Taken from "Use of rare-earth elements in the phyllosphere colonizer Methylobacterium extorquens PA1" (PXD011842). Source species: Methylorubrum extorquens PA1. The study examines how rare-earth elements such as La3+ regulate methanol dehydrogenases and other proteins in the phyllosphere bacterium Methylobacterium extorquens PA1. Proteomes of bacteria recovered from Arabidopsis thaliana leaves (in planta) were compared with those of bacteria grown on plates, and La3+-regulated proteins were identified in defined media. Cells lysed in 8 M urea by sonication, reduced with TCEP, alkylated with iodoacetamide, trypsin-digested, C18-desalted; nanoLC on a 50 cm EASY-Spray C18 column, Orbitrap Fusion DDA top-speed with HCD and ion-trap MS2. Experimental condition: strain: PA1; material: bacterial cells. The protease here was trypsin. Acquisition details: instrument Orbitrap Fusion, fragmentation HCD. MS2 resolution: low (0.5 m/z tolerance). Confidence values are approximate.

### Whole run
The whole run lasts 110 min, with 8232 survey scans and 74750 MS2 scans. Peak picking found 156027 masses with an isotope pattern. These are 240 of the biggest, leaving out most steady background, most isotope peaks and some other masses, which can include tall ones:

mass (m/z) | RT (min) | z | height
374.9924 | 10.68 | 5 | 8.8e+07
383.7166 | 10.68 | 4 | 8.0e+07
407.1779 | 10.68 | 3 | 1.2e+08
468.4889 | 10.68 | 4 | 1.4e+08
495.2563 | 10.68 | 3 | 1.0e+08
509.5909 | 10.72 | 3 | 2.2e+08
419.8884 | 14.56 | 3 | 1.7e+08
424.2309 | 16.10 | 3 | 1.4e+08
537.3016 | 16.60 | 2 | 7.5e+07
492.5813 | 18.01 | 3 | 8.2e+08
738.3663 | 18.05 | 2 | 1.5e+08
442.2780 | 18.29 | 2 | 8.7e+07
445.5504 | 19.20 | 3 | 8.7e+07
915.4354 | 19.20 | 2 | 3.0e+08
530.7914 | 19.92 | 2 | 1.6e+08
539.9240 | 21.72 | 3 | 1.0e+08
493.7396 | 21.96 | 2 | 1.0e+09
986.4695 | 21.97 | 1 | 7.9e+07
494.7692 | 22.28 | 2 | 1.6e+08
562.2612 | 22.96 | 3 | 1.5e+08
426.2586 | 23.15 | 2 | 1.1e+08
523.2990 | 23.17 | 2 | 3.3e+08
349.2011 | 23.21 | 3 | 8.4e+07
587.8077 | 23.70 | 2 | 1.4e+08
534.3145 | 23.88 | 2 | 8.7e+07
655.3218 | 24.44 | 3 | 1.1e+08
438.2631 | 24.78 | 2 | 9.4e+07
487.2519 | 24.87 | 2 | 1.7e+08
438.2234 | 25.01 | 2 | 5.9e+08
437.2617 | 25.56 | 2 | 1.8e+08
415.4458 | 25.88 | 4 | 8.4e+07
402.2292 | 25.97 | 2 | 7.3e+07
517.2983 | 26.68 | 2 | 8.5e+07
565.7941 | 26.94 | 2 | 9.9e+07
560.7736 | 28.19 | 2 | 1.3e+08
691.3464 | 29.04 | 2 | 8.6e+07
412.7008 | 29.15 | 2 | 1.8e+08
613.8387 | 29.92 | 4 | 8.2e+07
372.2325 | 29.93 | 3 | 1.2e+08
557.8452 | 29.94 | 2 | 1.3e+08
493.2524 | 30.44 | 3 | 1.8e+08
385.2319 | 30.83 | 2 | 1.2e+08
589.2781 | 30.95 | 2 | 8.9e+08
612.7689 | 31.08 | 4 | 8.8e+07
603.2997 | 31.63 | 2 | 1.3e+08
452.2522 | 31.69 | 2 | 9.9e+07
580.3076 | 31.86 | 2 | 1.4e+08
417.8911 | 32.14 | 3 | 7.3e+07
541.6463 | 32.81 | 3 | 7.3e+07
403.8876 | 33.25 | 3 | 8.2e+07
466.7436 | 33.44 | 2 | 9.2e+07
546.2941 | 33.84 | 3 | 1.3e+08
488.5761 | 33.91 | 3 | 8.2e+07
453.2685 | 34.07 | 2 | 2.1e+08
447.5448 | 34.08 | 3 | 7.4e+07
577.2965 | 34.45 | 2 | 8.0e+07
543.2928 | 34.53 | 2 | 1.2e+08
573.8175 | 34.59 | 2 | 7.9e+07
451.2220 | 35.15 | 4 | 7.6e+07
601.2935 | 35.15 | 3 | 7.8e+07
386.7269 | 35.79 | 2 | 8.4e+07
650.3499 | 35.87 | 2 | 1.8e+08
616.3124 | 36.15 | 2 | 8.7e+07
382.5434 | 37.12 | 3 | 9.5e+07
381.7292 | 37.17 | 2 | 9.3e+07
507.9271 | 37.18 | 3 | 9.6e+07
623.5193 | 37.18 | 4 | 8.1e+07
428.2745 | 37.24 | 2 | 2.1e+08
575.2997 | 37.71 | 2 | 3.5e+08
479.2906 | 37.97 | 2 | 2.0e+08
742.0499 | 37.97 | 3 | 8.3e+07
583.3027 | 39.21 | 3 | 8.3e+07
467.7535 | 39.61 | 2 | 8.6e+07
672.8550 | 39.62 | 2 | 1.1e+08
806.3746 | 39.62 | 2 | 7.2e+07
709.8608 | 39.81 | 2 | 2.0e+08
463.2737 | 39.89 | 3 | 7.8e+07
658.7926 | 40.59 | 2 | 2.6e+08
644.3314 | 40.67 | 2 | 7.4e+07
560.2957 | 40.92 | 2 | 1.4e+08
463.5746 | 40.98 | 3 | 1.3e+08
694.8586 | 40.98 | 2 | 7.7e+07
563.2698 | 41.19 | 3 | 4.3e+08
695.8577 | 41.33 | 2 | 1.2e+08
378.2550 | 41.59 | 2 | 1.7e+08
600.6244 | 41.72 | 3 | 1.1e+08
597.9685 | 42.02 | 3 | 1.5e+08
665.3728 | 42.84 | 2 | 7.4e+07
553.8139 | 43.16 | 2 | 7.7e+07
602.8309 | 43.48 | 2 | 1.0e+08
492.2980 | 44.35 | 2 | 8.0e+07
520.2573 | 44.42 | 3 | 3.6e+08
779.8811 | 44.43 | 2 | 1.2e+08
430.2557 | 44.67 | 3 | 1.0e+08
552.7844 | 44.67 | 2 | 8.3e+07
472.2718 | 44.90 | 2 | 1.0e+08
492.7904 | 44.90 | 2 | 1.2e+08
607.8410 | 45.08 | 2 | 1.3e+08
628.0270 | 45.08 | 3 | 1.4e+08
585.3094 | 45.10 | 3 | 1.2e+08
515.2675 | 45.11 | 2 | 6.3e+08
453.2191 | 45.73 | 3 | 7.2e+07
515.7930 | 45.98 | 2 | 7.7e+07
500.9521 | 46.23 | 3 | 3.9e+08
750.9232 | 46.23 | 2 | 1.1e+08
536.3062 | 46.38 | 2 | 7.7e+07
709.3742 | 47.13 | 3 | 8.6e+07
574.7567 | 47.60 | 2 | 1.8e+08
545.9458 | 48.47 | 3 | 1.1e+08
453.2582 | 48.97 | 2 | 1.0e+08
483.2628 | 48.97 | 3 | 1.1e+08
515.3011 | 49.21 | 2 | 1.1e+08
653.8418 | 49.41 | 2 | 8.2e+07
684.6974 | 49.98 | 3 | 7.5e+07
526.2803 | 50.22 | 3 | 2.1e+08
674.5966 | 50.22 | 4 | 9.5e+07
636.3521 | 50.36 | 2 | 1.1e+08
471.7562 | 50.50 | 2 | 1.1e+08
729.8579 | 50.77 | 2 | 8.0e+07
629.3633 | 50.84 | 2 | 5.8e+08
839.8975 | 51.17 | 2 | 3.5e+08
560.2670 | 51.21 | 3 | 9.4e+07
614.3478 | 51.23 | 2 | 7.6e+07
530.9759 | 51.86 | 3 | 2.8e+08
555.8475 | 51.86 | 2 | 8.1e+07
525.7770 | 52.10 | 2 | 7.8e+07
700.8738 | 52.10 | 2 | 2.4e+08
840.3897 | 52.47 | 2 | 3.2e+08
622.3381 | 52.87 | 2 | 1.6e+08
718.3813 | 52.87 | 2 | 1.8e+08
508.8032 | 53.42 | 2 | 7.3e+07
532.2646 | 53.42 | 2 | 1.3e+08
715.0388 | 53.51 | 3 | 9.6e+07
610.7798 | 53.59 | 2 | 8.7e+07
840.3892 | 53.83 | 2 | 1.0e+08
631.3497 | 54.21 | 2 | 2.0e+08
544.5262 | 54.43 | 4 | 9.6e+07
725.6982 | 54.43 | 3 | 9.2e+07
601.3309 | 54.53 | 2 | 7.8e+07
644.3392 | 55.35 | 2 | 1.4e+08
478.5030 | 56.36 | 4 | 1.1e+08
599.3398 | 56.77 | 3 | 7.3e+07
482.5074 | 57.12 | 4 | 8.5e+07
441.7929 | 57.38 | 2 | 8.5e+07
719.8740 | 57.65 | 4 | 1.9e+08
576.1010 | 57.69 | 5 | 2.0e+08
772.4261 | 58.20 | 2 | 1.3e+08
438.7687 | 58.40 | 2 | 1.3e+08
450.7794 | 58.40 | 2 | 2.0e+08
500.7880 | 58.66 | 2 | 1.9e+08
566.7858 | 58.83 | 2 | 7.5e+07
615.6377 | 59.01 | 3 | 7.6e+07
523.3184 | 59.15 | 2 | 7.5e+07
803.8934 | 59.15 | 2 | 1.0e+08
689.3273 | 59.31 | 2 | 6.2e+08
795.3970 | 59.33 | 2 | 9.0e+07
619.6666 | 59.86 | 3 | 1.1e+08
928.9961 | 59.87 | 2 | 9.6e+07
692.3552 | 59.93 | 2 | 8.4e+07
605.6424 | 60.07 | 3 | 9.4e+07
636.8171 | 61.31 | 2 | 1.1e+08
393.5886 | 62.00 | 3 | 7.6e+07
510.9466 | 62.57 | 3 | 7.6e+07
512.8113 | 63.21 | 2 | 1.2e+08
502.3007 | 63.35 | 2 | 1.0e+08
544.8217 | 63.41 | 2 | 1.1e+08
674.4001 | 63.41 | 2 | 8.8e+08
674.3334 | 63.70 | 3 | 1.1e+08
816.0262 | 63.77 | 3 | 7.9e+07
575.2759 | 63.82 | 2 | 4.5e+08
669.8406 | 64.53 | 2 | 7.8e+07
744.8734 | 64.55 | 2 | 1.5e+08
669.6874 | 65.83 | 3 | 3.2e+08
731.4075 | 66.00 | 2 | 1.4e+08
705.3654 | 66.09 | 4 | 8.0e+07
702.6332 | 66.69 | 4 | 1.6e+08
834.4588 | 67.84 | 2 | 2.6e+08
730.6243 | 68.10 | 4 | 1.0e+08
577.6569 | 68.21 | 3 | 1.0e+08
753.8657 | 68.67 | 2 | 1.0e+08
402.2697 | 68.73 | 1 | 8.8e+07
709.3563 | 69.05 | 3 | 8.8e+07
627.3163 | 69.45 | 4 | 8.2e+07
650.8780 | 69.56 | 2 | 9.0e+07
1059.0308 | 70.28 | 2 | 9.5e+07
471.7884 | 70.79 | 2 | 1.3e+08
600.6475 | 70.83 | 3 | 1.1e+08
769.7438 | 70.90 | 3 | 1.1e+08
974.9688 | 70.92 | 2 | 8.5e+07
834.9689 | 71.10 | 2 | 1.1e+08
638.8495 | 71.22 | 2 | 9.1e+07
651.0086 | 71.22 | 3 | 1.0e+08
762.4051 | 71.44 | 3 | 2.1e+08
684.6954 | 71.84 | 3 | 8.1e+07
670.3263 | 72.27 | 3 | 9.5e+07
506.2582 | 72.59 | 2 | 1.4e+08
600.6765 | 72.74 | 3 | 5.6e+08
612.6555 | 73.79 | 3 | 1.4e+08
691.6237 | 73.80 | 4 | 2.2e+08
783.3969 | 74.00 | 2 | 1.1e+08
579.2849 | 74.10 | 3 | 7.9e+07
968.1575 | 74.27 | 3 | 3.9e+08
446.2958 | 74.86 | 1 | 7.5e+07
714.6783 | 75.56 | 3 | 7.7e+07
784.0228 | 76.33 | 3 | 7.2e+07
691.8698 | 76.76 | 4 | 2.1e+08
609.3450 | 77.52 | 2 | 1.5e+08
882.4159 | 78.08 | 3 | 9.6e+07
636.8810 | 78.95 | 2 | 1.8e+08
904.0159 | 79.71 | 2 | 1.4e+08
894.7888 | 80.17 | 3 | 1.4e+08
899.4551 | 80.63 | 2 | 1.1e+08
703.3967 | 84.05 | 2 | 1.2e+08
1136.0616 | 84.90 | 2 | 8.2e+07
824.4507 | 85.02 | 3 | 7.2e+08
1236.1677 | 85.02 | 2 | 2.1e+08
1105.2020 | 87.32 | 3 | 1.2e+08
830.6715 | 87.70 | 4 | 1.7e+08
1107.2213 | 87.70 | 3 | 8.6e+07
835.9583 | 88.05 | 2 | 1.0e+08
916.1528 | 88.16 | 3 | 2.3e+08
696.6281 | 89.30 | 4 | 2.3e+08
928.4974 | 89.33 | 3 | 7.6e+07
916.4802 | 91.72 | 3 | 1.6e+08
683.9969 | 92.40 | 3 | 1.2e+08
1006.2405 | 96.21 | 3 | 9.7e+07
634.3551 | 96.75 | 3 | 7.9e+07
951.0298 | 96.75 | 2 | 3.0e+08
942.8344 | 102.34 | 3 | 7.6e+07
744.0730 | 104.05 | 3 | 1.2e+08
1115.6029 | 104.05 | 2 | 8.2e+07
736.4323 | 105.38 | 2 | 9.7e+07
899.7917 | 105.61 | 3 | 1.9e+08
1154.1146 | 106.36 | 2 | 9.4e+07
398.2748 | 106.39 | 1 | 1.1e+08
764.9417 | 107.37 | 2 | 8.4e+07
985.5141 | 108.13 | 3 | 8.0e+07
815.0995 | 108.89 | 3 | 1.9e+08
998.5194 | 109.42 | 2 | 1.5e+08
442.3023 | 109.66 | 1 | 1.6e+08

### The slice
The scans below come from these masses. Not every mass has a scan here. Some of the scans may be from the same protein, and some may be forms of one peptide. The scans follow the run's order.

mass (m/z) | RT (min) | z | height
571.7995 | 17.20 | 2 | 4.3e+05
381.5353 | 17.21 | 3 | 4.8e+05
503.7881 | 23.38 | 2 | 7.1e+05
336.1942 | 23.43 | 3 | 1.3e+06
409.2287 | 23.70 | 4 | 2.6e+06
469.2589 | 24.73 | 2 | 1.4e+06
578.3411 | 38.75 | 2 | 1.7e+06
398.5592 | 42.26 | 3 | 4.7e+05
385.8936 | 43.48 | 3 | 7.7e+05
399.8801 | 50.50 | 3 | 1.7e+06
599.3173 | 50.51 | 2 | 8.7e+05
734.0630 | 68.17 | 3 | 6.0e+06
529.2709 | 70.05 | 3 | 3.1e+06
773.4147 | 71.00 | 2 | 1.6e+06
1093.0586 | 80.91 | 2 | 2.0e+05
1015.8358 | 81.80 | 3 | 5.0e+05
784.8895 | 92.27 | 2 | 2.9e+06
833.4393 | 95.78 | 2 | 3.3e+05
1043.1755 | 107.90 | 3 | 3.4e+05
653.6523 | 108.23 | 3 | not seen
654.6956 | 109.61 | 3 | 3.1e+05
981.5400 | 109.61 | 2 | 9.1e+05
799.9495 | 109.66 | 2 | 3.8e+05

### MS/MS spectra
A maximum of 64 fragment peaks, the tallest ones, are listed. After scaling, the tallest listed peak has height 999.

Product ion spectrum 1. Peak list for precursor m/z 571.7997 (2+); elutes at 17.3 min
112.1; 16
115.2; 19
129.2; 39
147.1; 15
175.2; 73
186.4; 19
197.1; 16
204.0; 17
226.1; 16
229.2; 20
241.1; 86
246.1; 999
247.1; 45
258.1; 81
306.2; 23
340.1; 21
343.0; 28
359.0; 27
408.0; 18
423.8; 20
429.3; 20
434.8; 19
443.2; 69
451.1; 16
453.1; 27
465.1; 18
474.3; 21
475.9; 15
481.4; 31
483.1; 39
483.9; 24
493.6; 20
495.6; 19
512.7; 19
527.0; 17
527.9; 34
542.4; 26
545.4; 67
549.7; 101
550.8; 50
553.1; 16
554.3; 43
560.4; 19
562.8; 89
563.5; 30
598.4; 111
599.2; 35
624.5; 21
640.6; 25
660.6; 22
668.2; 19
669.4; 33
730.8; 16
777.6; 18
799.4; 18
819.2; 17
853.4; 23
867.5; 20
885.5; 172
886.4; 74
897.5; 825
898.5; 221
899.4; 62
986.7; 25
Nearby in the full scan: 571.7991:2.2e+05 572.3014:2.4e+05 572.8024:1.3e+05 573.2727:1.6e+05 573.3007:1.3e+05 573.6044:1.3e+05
Best candidate: TRPQDAIDAR
ID confidence: high
Close rivals: n/a
Source protein: Thymidine phosphorylase (deoA, A0AAX3W9F8, Methylorubrum extorquens)
Fragment assignments: 175.2 = y(1), 241.1 = b(2)-NH3, 246.1 = y(2), 258.1 = b(2), 474.3 = y(4), 545.4 = y(5), 562.8 = precursor-H2O^2, 598.4 = b(5), 599.2 = b(5) isotope, 669.4 = b(6), 867.5 = y(8)-H2O, 885.5 = y(8), 886.4 = y(8) isotope, 897.5 = b(8), 898.5 = b(8) isotope

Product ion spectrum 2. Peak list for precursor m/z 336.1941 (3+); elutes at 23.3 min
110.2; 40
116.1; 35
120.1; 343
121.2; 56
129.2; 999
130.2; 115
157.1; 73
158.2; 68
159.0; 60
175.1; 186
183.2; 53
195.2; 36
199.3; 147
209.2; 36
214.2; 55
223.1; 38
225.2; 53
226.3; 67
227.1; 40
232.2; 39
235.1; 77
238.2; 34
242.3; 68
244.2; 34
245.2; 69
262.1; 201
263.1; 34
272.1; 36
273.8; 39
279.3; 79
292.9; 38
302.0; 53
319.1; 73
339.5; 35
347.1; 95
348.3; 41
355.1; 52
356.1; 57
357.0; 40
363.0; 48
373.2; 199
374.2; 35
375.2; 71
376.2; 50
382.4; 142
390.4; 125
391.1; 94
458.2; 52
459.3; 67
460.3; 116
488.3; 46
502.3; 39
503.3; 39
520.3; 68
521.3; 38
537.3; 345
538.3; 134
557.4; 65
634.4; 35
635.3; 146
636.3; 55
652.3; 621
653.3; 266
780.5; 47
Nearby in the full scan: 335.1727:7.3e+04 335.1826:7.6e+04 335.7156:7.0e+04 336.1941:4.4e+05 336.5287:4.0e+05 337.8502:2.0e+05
Best candidate: LLKDFQSR
ID confidence: high
Close rivals: n/a
Source protein: NYN domain-containing protein (BK022_10455, A0A1S1P6F0, Methylorubrum extorquens)
Fragment assignments: 120.1 = imm F, 157.1 = y(1)-H2O, 175.1 = y(1), 199.3 = a(2), 209.2 = b(2)-H2O, 244.2 = y(2)-H2O, 245.2 = y(2)-NH3, 262.1 = y(2), 373.2 = b(6)^2 or y(3)-NH3, 391.1 = y(6)^2, 537.3 = y(4), 538.3 = y(4) isotope, 635.3 = y(5)-NH3, 636.3 = y(5)-NH3 isotope, 652.3 = y(5), 653.3 = y(5) isotope

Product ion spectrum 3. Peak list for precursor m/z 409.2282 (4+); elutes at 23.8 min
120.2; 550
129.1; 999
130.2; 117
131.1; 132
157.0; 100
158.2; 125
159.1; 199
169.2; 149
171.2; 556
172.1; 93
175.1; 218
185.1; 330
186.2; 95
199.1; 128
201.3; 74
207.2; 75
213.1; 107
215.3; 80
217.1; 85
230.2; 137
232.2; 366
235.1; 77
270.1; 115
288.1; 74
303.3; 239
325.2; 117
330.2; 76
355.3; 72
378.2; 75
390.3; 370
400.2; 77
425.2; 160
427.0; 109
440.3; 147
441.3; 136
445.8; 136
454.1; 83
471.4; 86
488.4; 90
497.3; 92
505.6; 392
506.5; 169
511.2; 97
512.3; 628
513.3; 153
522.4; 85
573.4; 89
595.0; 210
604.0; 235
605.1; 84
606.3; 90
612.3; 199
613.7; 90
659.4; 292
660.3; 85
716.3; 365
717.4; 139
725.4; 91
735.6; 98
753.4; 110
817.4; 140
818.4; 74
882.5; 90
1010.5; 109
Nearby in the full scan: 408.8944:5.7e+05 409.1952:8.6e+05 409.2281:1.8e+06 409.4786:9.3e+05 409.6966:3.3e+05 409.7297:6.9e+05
Best candidate: VVTKPVKEFTDSAGR
ID confidence: high
Close rivals: n/a
Source protein: NYN domain-containing protein (BK022_10455, A0A1S1P6F0, Methylorubrum extorquens)
Fragment assignments: 120.2 = imm F, 158.2 = y(1)-NH3, 171.2 = a(2), 175.1 = y(1), 199.1 = b(2), 232.2 = y(2), 303.3 = y(3), 390.3 = y(4), 400.2 = a(4), 445.8 = y(12)^3, 505.6 = y(9)^2 or y(5), 512.3 = y(14)^3, 604.0 = y(11)^2, 606.3 = y(6), 753.4 = y(7), 882.5 = y(8), 1010.5 = y(9)

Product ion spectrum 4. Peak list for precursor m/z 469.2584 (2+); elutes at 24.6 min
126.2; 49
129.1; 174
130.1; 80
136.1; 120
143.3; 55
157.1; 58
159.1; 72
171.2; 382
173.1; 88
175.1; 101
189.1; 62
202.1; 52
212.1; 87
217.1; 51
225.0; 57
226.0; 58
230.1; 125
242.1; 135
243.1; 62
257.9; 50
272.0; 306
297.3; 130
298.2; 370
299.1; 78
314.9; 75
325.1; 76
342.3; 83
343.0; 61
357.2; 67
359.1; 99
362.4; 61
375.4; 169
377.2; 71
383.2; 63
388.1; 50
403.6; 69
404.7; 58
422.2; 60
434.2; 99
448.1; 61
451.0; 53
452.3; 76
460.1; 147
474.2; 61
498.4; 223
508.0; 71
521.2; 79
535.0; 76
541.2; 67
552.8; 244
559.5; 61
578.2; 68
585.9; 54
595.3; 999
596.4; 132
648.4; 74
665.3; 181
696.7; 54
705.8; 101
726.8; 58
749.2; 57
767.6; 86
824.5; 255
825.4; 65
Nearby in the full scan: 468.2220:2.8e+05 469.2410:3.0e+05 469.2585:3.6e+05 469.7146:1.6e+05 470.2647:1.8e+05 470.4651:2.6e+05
Best candidate: IGATPPEPR
ID confidence: high
Close rivals: n/a
Source protein: Thymidine phosphorylase (deoA, A0AAX3W9F8, Methylorubrum extorquens)
Fragment assignments: 143.3 = a(2), 157.1 = y(1)-H2O, 171.2 = b(2), 175.1 = y(1), 242.1 = b(3), 272.0 = y(2), 298.2 = y(5)^2, 325.1 = b(4)-H2O, 375.4 = y(7)-H2O^2, 383.2 = y(3)-H2O, 422.2 = b(5)-H2O, 498.4 = y(4), 578.2 = y(5)-NH3, 595.3 = y(5), 596.4 = y(5) isotope, 648.4 = b(7)-H2O, 767.6 = y(7), 824.5 = y(8), 825.4 = y(8) isotope

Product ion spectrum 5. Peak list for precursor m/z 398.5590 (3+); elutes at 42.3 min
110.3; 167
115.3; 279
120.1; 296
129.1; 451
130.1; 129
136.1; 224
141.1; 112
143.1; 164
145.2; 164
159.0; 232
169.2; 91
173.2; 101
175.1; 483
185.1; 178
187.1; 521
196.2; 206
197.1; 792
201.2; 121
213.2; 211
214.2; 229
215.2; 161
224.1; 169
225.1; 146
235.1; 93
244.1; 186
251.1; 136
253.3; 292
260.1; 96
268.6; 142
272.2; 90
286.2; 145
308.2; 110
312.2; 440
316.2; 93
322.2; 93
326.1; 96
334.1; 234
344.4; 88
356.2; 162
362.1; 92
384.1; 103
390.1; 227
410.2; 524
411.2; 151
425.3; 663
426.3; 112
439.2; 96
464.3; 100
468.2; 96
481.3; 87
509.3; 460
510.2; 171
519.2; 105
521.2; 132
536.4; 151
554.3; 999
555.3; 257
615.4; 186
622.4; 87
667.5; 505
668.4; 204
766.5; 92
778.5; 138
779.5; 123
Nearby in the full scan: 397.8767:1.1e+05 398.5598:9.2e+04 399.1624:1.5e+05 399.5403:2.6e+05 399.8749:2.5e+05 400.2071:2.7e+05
Best candidate: QIGEVLEIHR
ID confidence: high
Close rivals: n/a
Source protein: ABC transporter related (Mchl_2209, B7KXI2, Methylorubrum extorquens)
Fragment assignments: 175.1 = y(1), 214.2 = a(2), 224.1 = b(2)-H2O, 312.2 = y(2), 334.1 = y(5)^2, 410.2 = b(4)-H2O, 425.3 = y(3), 426.3 = y(3) isotope, 509.3 = b(5)-H2O, 510.2 = b(5)-H2O isotope, 536.4 = y(4)-H2O, 554.3 = y(4), 555.3 = y(4) isotope, 667.5 = y(5), 668.4 = y(5) isotope, 766.5 = y(6)

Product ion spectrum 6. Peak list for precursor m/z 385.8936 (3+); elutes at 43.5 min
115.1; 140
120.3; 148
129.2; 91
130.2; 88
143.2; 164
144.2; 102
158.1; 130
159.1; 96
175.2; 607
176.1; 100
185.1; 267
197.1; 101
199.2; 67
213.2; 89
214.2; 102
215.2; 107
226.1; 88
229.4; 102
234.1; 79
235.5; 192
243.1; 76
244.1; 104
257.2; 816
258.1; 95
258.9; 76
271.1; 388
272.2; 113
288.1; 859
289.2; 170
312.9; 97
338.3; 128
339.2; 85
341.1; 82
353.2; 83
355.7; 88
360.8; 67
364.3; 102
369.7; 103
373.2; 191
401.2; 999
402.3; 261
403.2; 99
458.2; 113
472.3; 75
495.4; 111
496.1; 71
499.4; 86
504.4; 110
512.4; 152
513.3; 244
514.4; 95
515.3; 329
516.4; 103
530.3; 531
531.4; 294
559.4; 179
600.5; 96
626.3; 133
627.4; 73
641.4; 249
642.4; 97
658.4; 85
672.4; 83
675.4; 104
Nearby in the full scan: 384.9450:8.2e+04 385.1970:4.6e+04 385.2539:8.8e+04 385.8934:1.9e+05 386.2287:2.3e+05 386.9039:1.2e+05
Best candidate: MRLPQEIIR
ID confidence: high
Close rivals: n/a
Source protein: Thymidine phosphorylase (deoA, A0AAX3W9F8, Methylorubrum extorquens)
Fragment assignments: 175.2 = y(1), 271.1 = b(2)-NH3 or y(2)-NH3, 288.1 = y(2) or b(2), 373.2 = a(3), 401.2 = y(3) or b(3), 530.3 = y(4), 626.3 = b(5), 658.4 = y(5)

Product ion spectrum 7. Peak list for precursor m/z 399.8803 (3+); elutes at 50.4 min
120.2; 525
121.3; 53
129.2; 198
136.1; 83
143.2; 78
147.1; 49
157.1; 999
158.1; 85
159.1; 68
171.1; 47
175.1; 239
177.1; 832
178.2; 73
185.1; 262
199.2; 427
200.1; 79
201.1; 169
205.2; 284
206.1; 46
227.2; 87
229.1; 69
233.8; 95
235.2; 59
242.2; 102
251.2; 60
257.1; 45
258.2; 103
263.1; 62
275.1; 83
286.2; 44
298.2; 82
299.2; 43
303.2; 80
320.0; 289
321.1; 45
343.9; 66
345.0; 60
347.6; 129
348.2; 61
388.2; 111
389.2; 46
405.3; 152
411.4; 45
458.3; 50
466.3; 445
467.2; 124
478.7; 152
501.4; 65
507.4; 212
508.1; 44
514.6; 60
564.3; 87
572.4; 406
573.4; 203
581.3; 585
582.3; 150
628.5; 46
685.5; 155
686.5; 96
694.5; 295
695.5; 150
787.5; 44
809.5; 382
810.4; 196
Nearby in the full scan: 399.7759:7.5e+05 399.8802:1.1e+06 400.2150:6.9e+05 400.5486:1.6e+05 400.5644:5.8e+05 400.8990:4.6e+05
Best candidate: ALGFDIDYKR
ID confidence: high
Close rivals: n/a
Source protein: NYN domain-containing protein (BK022_10455, A0A1S1P6F0, Methylorubrum extorquens)
Fragment assignments: 120.2 = imm F, 136.1 = imm Y, 157.1 = a(2) or y(1)-H2O, 175.1 = y(1), 185.1 = b(2), 233.8 = y(3)^2, 242.2 = b(3), 286.2 = y(2)-NH3, 303.2 = y(2), 405.3 = y(6)^2, 466.3 = y(3), 467.2 = y(3) isotope, 478.7 = y(7)^2, 507.4 = y(8)^2, 564.3 = y(4)-NH3 or y(9)^2, 581.3 = y(4), 582.3 = y(4) isotope, 694.5 = y(5), 695.5 = y(5) isotope, 809.5 = y(6), 810.4 = y(6) isotope

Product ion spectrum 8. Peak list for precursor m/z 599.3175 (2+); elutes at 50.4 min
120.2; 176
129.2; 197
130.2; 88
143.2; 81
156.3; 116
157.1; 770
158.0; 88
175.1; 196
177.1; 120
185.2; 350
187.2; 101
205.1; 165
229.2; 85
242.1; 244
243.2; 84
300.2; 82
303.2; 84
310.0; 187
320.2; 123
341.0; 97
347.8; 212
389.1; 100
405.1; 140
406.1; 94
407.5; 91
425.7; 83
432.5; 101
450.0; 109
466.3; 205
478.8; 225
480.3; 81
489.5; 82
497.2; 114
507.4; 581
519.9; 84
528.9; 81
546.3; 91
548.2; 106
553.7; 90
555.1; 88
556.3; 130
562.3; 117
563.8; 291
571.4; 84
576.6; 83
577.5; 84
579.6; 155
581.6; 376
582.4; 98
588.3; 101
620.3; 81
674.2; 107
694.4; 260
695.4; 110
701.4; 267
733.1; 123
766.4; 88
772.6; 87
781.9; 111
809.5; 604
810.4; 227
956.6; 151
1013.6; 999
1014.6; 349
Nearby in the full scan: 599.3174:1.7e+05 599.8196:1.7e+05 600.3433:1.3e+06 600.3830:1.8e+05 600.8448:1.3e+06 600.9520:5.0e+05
Same neutral mass as scan 7, in a different charge state and at about the same time. Shared peaks include scan 7's b(3), y(1), y(2), y(3), y(5), y(6), y(7)^2 and y(8)^2.
Best candidate: ALGFDIDYKR
ID confidence: high
Close rivals: n/a
Source protein: NYN domain-containing protein (BK022_10455, A0A1S1P6F0, Methylorubrum extorquens)
Fragment assignments: 120.2 = imm F, 157.1 = a(2) or y(1)-H2O, 175.1 = y(1), 185.2 = b(2), 242.1 = b(3), 303.2 = y(2), 347.8 = y(5)^2, 389.1 = b(4), 466.3 = y(3), 478.8 = y(7)^2, 507.4 = y(8)^2, 563.8 = y(9)^2, 694.4 = y(5), 695.4 = y(5) isotope, 809.5 = y(6), 810.4 = y(6) isotope, 956.6 = y(7), 1013.6 = y(8), 1014.6 = y(8) isotope

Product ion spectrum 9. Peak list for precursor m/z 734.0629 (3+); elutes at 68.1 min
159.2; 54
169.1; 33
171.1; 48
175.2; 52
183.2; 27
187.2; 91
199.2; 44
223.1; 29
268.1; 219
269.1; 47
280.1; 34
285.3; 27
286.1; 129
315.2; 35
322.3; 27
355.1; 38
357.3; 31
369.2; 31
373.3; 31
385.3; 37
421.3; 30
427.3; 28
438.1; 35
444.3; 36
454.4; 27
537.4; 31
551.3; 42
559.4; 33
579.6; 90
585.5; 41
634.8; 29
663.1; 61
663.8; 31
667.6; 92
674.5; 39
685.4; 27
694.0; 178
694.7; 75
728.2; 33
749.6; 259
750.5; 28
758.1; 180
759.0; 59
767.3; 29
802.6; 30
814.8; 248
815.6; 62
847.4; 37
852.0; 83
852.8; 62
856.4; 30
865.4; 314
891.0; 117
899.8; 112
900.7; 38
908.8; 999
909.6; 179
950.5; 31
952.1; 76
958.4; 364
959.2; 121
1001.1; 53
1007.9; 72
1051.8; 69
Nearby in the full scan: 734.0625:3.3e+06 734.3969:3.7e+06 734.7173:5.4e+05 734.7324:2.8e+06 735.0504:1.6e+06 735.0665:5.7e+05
Best candidate: VSVVSTIQTQPAMIADDLRR
ID confidence: high
Close rivals: n/a
Source protein: NYN domain-containing protein (BK022_10455, A0A1S1P6F0, Methylorubrum extorquens)
Fragment assignments: 159.2 = a(2), 175.2 = y(1), 187.2 = b(2), 268.1 = b(3)-H2O, 286.1 = b(3), 385.3 = b(4), 427.3 = y(3)-NH3, 454.4 = b(5)-H2O, 559.4 = y(4), 579.6 = y(10)^2, 674.5 = y(5), 694.0 = y(12)^2, 758.1 = y(13)^2, 814.8 = y(14)^2, 865.4 = y(15)^2, 899.8 = y(16)-H2O^2 or y(16)-NH3^2, 908.8 = y(16)^2, 958.4 = y(17)^2

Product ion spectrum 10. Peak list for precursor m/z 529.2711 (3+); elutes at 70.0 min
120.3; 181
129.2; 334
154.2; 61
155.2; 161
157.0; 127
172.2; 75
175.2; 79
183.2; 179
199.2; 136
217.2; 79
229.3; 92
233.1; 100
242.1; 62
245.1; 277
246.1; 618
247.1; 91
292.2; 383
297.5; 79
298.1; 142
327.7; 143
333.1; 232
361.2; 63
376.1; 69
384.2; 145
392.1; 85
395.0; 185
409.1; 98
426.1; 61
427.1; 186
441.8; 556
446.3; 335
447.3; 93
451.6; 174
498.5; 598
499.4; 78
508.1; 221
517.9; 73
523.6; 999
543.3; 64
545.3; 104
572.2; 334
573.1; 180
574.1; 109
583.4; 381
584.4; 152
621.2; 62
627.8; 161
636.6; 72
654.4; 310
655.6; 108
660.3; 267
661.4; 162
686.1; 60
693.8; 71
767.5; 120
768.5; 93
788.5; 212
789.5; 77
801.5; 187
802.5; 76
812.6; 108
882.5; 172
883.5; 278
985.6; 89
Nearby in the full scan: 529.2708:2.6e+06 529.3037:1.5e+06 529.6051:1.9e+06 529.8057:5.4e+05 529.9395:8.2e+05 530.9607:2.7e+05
Best candidate: QADEFIDLAHLASR
ID confidence: high
Close rivals: n/a
Source protein: NYN domain-containing protein (BK022_10455, A0A1S1P6F0, Methylorubrum extorquens)
Fragment assignments: 172.2 = a(2), 175.2 = y(1), 183.2 = b(2)-NH3, 292.2 = y(5)^2, 298.1 = b(3)-NH3, 327.7 = y(6)^2, 333.1 = y(3), 384.2 = y(7)^2, 426.1 = b(4)-H2O, 427.1 = b(4)-NH3, 441.8 = y(8)^2, 446.3 = y(4), 447.3 = y(4) isotope, 498.5 = y(9)^2, 523.6 = precursor-H2O^3, 572.2 = y(10)^2, 583.4 = y(5), 584.4 = y(5) isotope, 636.6 = y(11)^2, 654.4 = y(6), 655.6 = y(6) isotope, 693.8 = y(12)^2, 767.5 = y(7), 882.5 = y(8)

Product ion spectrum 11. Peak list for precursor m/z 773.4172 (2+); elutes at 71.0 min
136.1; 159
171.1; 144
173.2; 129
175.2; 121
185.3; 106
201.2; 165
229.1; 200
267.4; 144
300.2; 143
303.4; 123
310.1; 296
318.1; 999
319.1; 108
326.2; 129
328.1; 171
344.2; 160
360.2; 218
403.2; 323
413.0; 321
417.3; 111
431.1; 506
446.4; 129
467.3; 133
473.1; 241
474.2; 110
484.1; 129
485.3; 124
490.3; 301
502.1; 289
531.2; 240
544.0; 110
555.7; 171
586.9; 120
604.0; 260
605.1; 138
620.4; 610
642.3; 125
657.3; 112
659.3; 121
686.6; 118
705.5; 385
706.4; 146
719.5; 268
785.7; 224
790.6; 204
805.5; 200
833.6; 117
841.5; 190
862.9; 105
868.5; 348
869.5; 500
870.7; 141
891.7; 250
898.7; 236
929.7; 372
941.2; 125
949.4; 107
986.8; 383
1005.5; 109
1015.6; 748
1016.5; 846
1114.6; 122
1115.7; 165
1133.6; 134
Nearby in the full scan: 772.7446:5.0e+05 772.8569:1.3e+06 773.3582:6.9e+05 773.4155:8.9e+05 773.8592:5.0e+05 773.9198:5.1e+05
Best candidate: LTESEGPIVFLGQR
ID confidence: high
Close rivals: n/a
Source protein: ABC transporter related (Mchl_2209, B7KXI2, Methylorubrum extorquens)
Fragment assignments: 175.2 = y(1), 303.4 = y(2), 326.2 = b(3)-H2O, 344.2 = b(3), 360.2 = y(3), 403.2 = a(4), 431.1 = b(4), 620.4 = y(5), 719.5 = y(6), 929.7 = y(8), 986.8 = y(9), 1115.7 = y(10)

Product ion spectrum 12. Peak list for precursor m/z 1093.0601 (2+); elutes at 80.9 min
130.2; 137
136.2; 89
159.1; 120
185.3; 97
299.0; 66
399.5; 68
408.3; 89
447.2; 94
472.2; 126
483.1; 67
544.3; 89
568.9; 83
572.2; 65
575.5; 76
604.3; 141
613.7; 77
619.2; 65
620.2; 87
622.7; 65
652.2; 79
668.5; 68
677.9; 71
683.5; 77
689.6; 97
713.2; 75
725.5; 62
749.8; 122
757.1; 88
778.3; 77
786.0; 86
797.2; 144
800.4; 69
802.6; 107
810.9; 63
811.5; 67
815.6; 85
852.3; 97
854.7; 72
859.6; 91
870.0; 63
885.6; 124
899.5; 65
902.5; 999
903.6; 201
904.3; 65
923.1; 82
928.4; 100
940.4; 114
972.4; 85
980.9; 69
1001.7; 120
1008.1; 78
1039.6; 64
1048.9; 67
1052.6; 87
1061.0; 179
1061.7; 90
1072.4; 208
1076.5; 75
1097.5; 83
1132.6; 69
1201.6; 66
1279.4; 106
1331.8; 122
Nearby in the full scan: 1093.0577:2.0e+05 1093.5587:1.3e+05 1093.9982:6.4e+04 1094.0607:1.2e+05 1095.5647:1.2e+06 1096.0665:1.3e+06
Best candidate: LVIQDDGIGMAAVPSNPAGFGR
ID confidence: fairly high
Close rivals: n/a
Source protein: Blue-light-activated histidine kinase (BK022_13015, A0A1S1P6U1, Methylorubrum extorquens)
Fragment assignments: 185.3 = a(2), 604.3 = y(6), 854.7 = b(8), 902.5 = y(9), 903.6 = y(9) isotope, 1001.7 = y(10), 1072.4 = y(11), 1331.8 = y(14)

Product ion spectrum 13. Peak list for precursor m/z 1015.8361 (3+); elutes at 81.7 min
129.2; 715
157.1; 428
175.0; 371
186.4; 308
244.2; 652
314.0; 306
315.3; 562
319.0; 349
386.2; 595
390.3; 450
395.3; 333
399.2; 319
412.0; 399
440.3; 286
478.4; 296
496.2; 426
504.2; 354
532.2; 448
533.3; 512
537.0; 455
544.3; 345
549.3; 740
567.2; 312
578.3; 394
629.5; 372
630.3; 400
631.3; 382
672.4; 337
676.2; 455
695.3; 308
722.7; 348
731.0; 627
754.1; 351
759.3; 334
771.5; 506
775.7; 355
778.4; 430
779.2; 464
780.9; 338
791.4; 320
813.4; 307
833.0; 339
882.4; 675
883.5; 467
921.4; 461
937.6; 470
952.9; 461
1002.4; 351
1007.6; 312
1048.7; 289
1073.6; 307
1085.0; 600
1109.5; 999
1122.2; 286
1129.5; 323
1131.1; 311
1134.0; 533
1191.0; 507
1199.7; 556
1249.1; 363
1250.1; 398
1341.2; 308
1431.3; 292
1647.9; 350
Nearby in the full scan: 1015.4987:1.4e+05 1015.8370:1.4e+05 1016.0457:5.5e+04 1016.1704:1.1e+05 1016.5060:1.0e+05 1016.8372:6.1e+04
Best candidate: ALSNYVMVMQHGEVVEEGPAEEIFAAPK
ID confidence: low
Close rivals: ALSNYVMVMQHGQVVEEGPAEEIFAAPK selected as M+1 (low)
More than one sequence is compatible with the scan.
Source protein: ABC transporter related (Mchl_2209, B7KXI2, Methylorubrum extorquens), if the peptide is right
Fragment assignments for the first candidate: 129.2 = y(1)-H2O, 157.1 = a(2), 244.2 = y(2), 315.3 = y(3), 386.2 = b(4) or y(4), 533.3 = y(5), 537.0 = y(10)^2, 549.3 = b(5), 630.3 = b(6)-H2O or y(12)^2, 731.0 = b(13)^2, 1129.5 = y(11), 1134.0 = y(21)^2, 1199.7 = y(22)^2, 1249.1 = y(23)^2, 1431.3 = y(26)^2

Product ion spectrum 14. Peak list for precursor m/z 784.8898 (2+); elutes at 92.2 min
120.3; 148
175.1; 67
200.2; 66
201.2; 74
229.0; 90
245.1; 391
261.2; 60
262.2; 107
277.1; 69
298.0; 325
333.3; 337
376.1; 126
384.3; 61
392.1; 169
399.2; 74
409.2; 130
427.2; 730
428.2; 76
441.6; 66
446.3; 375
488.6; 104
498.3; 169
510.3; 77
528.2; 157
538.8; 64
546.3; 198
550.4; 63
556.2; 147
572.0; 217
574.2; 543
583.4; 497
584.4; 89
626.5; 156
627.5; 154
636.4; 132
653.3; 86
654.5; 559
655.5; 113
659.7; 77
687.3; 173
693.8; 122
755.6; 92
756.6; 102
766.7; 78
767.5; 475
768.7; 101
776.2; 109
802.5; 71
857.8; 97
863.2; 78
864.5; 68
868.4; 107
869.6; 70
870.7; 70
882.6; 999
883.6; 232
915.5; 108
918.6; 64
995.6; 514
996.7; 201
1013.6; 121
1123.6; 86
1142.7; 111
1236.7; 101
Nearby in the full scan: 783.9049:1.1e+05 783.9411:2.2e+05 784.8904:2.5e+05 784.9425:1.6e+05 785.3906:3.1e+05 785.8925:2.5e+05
Relative to scan 10, this peptide measures about 17.03 Da lighter. Recurring here: that scan's y(5), y(6), y(7), y(7)^2, y(8), y(9)^2, y(10)^2 and y(12)^2.
Best candidate: [-17.0265]-QADEFIDLAHLASR
ID confidence: high
Close rivals: n/a
Source protein: NYN domain-containing protein (BK022_10455, A0A1S1P6F0, Methylorubrum extorquens)
Fragment assignments: 175.1 = y(1), 245.1 = y(2)-NH3, 262.2 = y(2), 298.0 = b(3), 333.3 = y(3), 384.3 = y(7)^2, 399.2 = a(4), 409.2 = b(4)-H2O, 427.2 = b(4), 446.3 = y(4), 498.3 = y(9)^2, 546.3 = a(5), 556.2 = b(5)-H2O, 572.0 = y(10)^2, 574.2 = b(5), 583.4 = y(5), 584.4 = y(5) isotope, 636.4 = y(11)^2 or y(6)-H2O, 654.5 = y(6), 655.5 = y(6) isotope, 687.3 = b(6), 693.8 = y(12)^2, 767.5 = y(7), 776.2 = precursor-H2O^2, 802.5 = b(7), 864.5 = y(8)-H2O, 882.6 = y(8), 883.6 = y(8) isotope, 915.5 = b(8), 995.6 = y(9), 996.7 = y(9) isotope, 1123.6 = b(10), 1142.7 = y(10), 1236.7 = b(11)

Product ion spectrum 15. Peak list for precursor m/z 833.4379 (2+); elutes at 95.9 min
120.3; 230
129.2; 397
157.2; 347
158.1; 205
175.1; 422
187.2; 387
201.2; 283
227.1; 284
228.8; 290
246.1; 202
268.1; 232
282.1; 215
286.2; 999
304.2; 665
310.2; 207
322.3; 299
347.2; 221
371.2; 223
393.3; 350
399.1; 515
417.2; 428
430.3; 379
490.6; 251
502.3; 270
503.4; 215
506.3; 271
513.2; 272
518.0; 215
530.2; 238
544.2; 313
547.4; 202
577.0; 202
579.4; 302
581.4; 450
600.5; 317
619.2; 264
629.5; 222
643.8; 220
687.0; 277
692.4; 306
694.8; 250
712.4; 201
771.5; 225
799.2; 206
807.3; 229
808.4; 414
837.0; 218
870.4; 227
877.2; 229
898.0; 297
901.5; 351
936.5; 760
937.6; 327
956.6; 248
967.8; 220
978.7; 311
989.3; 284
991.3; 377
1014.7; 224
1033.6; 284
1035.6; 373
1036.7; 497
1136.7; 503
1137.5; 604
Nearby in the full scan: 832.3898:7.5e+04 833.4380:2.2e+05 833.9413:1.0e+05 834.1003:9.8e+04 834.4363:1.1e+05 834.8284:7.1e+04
Best candidate: SDTLLTVEDLSVAFR
ID confidence: high
Close rivals: n/a
Source protein: ABC transporter related (Mchl_2209, B7KXI2, Methylorubrum extorquens)
Fragment assignments: 120.3 = imm F, 157.2 = y(1)-H2O, 175.1 = a(2) or y(1), 286.2 = b(3)-H2O, 304.2 = b(3), 322.3 = y(2), 393.3 = y(3), 399.1 = b(4)-H2O, 417.2 = b(4), 502.3 = a(5), 530.2 = b(5), 579.4 = y(5), 692.4 = y(6), 712.4 = b(7)-H2O, 936.5 = y(8), 937.6 = y(8) isotope, 956.6 = b(9)-H2O, 1035.6 = y(9), 1136.7 = y(10)

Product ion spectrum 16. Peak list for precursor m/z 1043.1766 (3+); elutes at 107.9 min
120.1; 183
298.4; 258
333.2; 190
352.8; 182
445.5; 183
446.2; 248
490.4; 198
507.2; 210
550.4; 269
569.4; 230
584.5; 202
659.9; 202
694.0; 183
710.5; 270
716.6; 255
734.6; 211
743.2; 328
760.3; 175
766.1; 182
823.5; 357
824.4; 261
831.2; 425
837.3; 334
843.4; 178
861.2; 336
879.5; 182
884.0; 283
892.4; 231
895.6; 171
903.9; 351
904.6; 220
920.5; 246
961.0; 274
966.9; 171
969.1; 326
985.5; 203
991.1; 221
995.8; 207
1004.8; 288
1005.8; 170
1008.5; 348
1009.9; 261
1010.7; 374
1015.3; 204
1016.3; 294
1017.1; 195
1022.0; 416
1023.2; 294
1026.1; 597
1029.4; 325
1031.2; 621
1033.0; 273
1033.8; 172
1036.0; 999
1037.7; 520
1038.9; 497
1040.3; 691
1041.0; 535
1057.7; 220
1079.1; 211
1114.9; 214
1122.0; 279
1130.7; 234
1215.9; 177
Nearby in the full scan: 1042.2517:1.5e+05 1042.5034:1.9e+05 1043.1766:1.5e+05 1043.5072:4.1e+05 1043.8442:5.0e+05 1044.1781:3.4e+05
Best candidate: ALITDMDAPLASC[+57.0215]AGNAVEVAYAVDYLTGR
ID confidence: medium
Close rivals: n/a
Source protein: Thymidine phosphorylase (deoA, A0AAX3W9F8, Methylorubrum extorquens), if the peptide is right
Fragment assignments: 333.2 = y(3), 446.2 = y(4), 760.3 = b(7), 823.5 = y(7), 831.2 = b(8), 837.3 = b(17)^2, 1008.5 = y(19)^2, 1036.0 = b(21)^2, 1057.7 = y(9)

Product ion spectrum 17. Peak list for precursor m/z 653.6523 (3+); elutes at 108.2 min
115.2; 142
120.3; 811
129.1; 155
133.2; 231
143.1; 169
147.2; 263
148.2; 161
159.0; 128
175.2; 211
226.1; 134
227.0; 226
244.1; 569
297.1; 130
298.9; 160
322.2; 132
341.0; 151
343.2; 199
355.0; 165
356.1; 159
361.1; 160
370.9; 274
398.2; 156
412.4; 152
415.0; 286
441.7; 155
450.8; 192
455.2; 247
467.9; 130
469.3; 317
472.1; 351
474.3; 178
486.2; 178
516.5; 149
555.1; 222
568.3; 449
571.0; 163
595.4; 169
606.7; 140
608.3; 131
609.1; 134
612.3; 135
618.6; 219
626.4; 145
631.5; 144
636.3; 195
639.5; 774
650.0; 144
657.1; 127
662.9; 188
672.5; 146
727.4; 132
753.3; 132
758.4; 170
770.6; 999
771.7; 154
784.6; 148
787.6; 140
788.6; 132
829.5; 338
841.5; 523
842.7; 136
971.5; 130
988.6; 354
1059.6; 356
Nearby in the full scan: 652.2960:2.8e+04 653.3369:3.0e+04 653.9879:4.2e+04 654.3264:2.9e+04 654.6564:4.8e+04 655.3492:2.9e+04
Best candidate: DQVTEGQAAAFAMAVFFR
ID confidence: high
Close rivals: n/a
Source protein: Thymidine phosphorylase (deoA, A0AAX3W9F8, Methylorubrum extorquens)
Fragment assignments: 120.3 = imm F, 175.2 = y(1), 226.1 = b(2)-H2O, 244.1 = b(2), 322.2 = y(2), 343.2 = b(3), 441.7 = b(9)-H2O^2, 450.8 = b(9)^2, 469.3 = y(3), 486.2 = b(10)^2, 568.3 = y(4), 595.4 = b(12)^2, 612.3 = b(6)-H2O, 639.5 = y(5), 758.4 = b(7), 770.6 = y(6), 771.7 = y(6) isotope, 829.5 = b(8), 841.5 = y(7), 842.7 = y(7) isotope, 971.5 = b(10), 988.6 = y(8), 1059.6 = y(9)

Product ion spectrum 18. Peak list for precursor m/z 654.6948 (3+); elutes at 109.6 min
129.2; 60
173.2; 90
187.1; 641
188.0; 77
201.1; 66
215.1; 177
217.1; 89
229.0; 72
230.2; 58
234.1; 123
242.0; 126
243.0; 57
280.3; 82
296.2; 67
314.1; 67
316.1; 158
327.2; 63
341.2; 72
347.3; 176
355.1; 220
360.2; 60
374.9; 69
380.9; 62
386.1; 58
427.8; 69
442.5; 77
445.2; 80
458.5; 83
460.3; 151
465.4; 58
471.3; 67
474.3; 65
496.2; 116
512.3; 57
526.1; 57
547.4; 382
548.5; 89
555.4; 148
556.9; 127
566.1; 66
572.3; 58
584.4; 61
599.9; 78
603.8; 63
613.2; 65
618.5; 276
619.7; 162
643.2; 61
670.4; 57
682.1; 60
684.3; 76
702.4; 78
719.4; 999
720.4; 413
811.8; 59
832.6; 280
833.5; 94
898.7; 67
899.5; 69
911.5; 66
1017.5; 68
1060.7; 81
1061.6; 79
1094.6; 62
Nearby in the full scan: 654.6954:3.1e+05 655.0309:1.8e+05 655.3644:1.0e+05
Best candidate: DVTGTVESLDLITASILSK
ID confidence: high
Close rivals: n/a
Source protein: Thymidine phosphorylase (deoA, A0AAX3W9F8, Methylorubrum extorquens)
Fragment assignments: 129.2 = y(1)-H2O, 187.1 = a(2), 215.1 = b(2), 217.1 = y(2)-NH3, 234.1 = y(2), 316.1 = b(3), 347.3 = y(3), 355.1 = b(4)-H2O, 460.3 = y(4), 474.3 = b(5), 547.4 = y(5), 548.5 = y(5) isotope, 555.4 = b(6)-H2O, 556.9 = b(11)-H2O^2, 618.5 = y(6), 684.3 = b(7)-H2O, 719.4 = y(7), 720.4 = y(7) isotope, 832.6 = y(8), 833.5 = y(8) isotope, 899.5 = b(18)-H2O^2, 1017.5 = b(10), 1060.7 = y(10)

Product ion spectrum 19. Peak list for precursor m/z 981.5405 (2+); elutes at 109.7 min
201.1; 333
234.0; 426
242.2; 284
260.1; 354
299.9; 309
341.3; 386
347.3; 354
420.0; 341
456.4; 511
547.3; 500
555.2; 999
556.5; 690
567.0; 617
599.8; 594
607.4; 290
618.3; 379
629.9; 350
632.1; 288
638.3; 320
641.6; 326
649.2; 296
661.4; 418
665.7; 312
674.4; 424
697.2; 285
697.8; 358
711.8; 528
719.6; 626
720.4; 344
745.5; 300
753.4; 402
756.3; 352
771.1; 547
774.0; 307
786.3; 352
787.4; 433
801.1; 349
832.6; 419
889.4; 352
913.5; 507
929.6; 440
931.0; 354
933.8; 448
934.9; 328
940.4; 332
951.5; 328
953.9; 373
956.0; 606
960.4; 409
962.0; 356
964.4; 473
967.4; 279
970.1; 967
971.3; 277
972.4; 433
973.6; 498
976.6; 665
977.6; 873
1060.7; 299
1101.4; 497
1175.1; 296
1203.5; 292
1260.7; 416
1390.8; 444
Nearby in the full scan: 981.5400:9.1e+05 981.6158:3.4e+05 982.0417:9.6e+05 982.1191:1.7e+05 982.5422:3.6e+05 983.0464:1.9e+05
The same neutral mass as scan 18, at another charge and at about the same time. Recurring here: scan 18's y(2), y(3), y(5), y(6), y(7), y(8) and y(10).
Best candidate: DVTGTVESLDLITASILSK
ID confidence: fairly high
Close rivals: n/a
Source protein: Thymidine phosphorylase (deoA, A0AAX3W9F8, Methylorubrum extorquens)
Fragment assignments: 234.0 = y(2), 347.3 = y(3), 547.3 = y(5), 618.3 = y(6), 719.6 = y(7), 720.4 = y(7) isotope, 832.6 = y(8), 972.4 = precursor-H2O^2, 1060.7 = y(10), 1260.7 = y(12)

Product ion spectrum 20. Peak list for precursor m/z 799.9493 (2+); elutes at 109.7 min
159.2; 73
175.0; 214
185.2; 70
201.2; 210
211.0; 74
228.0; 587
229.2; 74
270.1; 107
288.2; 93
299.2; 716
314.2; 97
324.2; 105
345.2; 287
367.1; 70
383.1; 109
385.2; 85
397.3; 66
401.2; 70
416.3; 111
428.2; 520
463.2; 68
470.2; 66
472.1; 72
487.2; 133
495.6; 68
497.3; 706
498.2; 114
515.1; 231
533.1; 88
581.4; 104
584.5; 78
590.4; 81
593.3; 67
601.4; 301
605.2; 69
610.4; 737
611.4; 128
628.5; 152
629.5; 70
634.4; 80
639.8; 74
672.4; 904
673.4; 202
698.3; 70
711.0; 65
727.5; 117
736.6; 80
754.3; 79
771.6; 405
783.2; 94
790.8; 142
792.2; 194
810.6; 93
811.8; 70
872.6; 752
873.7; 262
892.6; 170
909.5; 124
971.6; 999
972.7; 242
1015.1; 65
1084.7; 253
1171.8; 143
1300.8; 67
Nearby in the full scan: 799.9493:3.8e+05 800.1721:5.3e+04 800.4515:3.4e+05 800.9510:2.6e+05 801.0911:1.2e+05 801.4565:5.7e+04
Best candidate: [+43.0058]-ALAESIVTVANAAGLR
ID confidence: fairly high
Close rivals: n/a
Source protein: Thymidine phosphorylase (deoA, A0AAX3W9F8, Methylorubrum extorquens)
Fragment assignments: 175.0 = y(1), 228.0 = b(2), 270.1 = y(2)-H2O, 288.2 = y(2), 299.2 = b(3), 345.2 = y(3), 416.3 = y(4), 428.2 = b(4), 470.2 = y(5)-NH3, 487.2 = y(5) or a(5), 497.3 = b(5)-H2O, 498.2 = b(5)-H2O isotope, 515.1 = b(5), 584.5 = y(6)-NH3, 601.4 = y(6), 610.4 = b(6)-H2O, 611.4 = b(6)-H2O isotope, 628.5 = b(6), 629.5 = b(6) isotope, 672.4 = y(7), 673.4 = y(7) isotope, 727.5 = b(7), 771.6 = y(8), 790.8 = precursor-H2O^2, 810.6 = b(8)-H2O, 872.6 = y(9), 873.7 = y(9) isotope, 909.5 = b(9)-H2O, 971.6 = y(10), 972.7 = y(10) isotope, 1084.7 = y(11), 1171.8 = y(12), 1300.8 = y(13)

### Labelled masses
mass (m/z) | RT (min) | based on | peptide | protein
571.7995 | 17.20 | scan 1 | TRPQDAIDAR | deoA
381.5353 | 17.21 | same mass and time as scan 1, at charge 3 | TRPQDAIDAR | deoA
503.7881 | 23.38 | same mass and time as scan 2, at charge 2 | LLKDFQSR | NYN domain-containing protein (A0A1S1P6F0)
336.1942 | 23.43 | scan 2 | LLKDFQSR | NYN domain-containing protein (A0A1S1P6F0)
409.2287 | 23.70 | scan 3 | VVTKPVKEFTDSAGR | NYN domain-containing protein (A0A1S1P6F0)
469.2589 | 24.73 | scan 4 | IGATPPEPR | deoA
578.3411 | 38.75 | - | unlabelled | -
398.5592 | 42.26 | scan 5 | QIGEVLEIHR | ABC transporter related (B7KXI2)
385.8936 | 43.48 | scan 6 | MRLPQEIIR | deoA
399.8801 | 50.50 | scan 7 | ALGFDIDYKR | NYN domain-containing protein (A0A1S1P6F0)
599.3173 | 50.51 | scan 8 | ALGFDIDYKR | NYN domain-containing protein (A0A1S1P6F0)
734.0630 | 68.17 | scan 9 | VSVVSTIQTQPAMIADDLRR | NYN domain-containing protein (A0A1S1P6F0)
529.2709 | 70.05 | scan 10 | QADEFIDLAHLASR | NYN domain-containing protein (A0A1S1P6F0)
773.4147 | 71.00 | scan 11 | LTESEGPIVFLGQR | ABC transporter related (B7KXI2)
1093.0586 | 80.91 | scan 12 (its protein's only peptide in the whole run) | LVIQDDGIGMAAVPSNPAGFGR | Blue-light-activated histidine kinase (A0A1S1P6U1) (rests on one peptide)
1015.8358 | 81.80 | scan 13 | ALSNYVMVMQHGEVVEEGPAEEIFAAPK (only a guess) | ABC transporter related (B7KXI2), if the peptide is right
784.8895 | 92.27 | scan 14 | [-17.0265]-QADEFIDLAHLASR | NYN domain-containing protein (A0A1S1P6F0)
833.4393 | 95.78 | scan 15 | SDTLLTVEDLSVAFR | ABC transporter related (B7KXI2)
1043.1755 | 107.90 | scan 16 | ALITDMDAPLASC[+57.0215]AGNAVEVAYAVDYLTGR (uncertain) | deoA, if the peptide is right
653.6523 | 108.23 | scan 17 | DQVTEGQAAAFAMAVFFR | deoA
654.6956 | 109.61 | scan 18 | DVTGTVESLDLITASILSK | deoA
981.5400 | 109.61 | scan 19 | DVTGTVESLDLITASILSK | deoA
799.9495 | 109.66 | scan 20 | [+43.0058]-ALAESIVTVANAAGLR | deoA

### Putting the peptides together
- Scans 1, 4, 6, 17, 18, 19 and 20: 6 peptides of Thymidine phosphorylase (deoA, A0AAX3W9F8, Methylorubrum extorquens). These scans cover residues 1-9, 32-49, 169-187, 216-231, 368-377 and 420-428 of its 436 residues. Scan 16 may belong here too.
- Scans 2, 3, 7, 8, 9, 10 and 14: 5 peptides of NYN domain-containing protein (BK022_10455, A0A1S1P6F0, Methylorubrum extorquens). These scans cover residues 22-39, 74-88 and 136-169 of its 218 residues.
- Scans 5, 11 and 15: 3 peptides of ABC transporter related (Mchl_2209, B7KXI2, Methylorubrum extorquens). These scans cover residues 2-16, 113-122 and 334-347 of its 542 residues. Scan 13 may belong here too.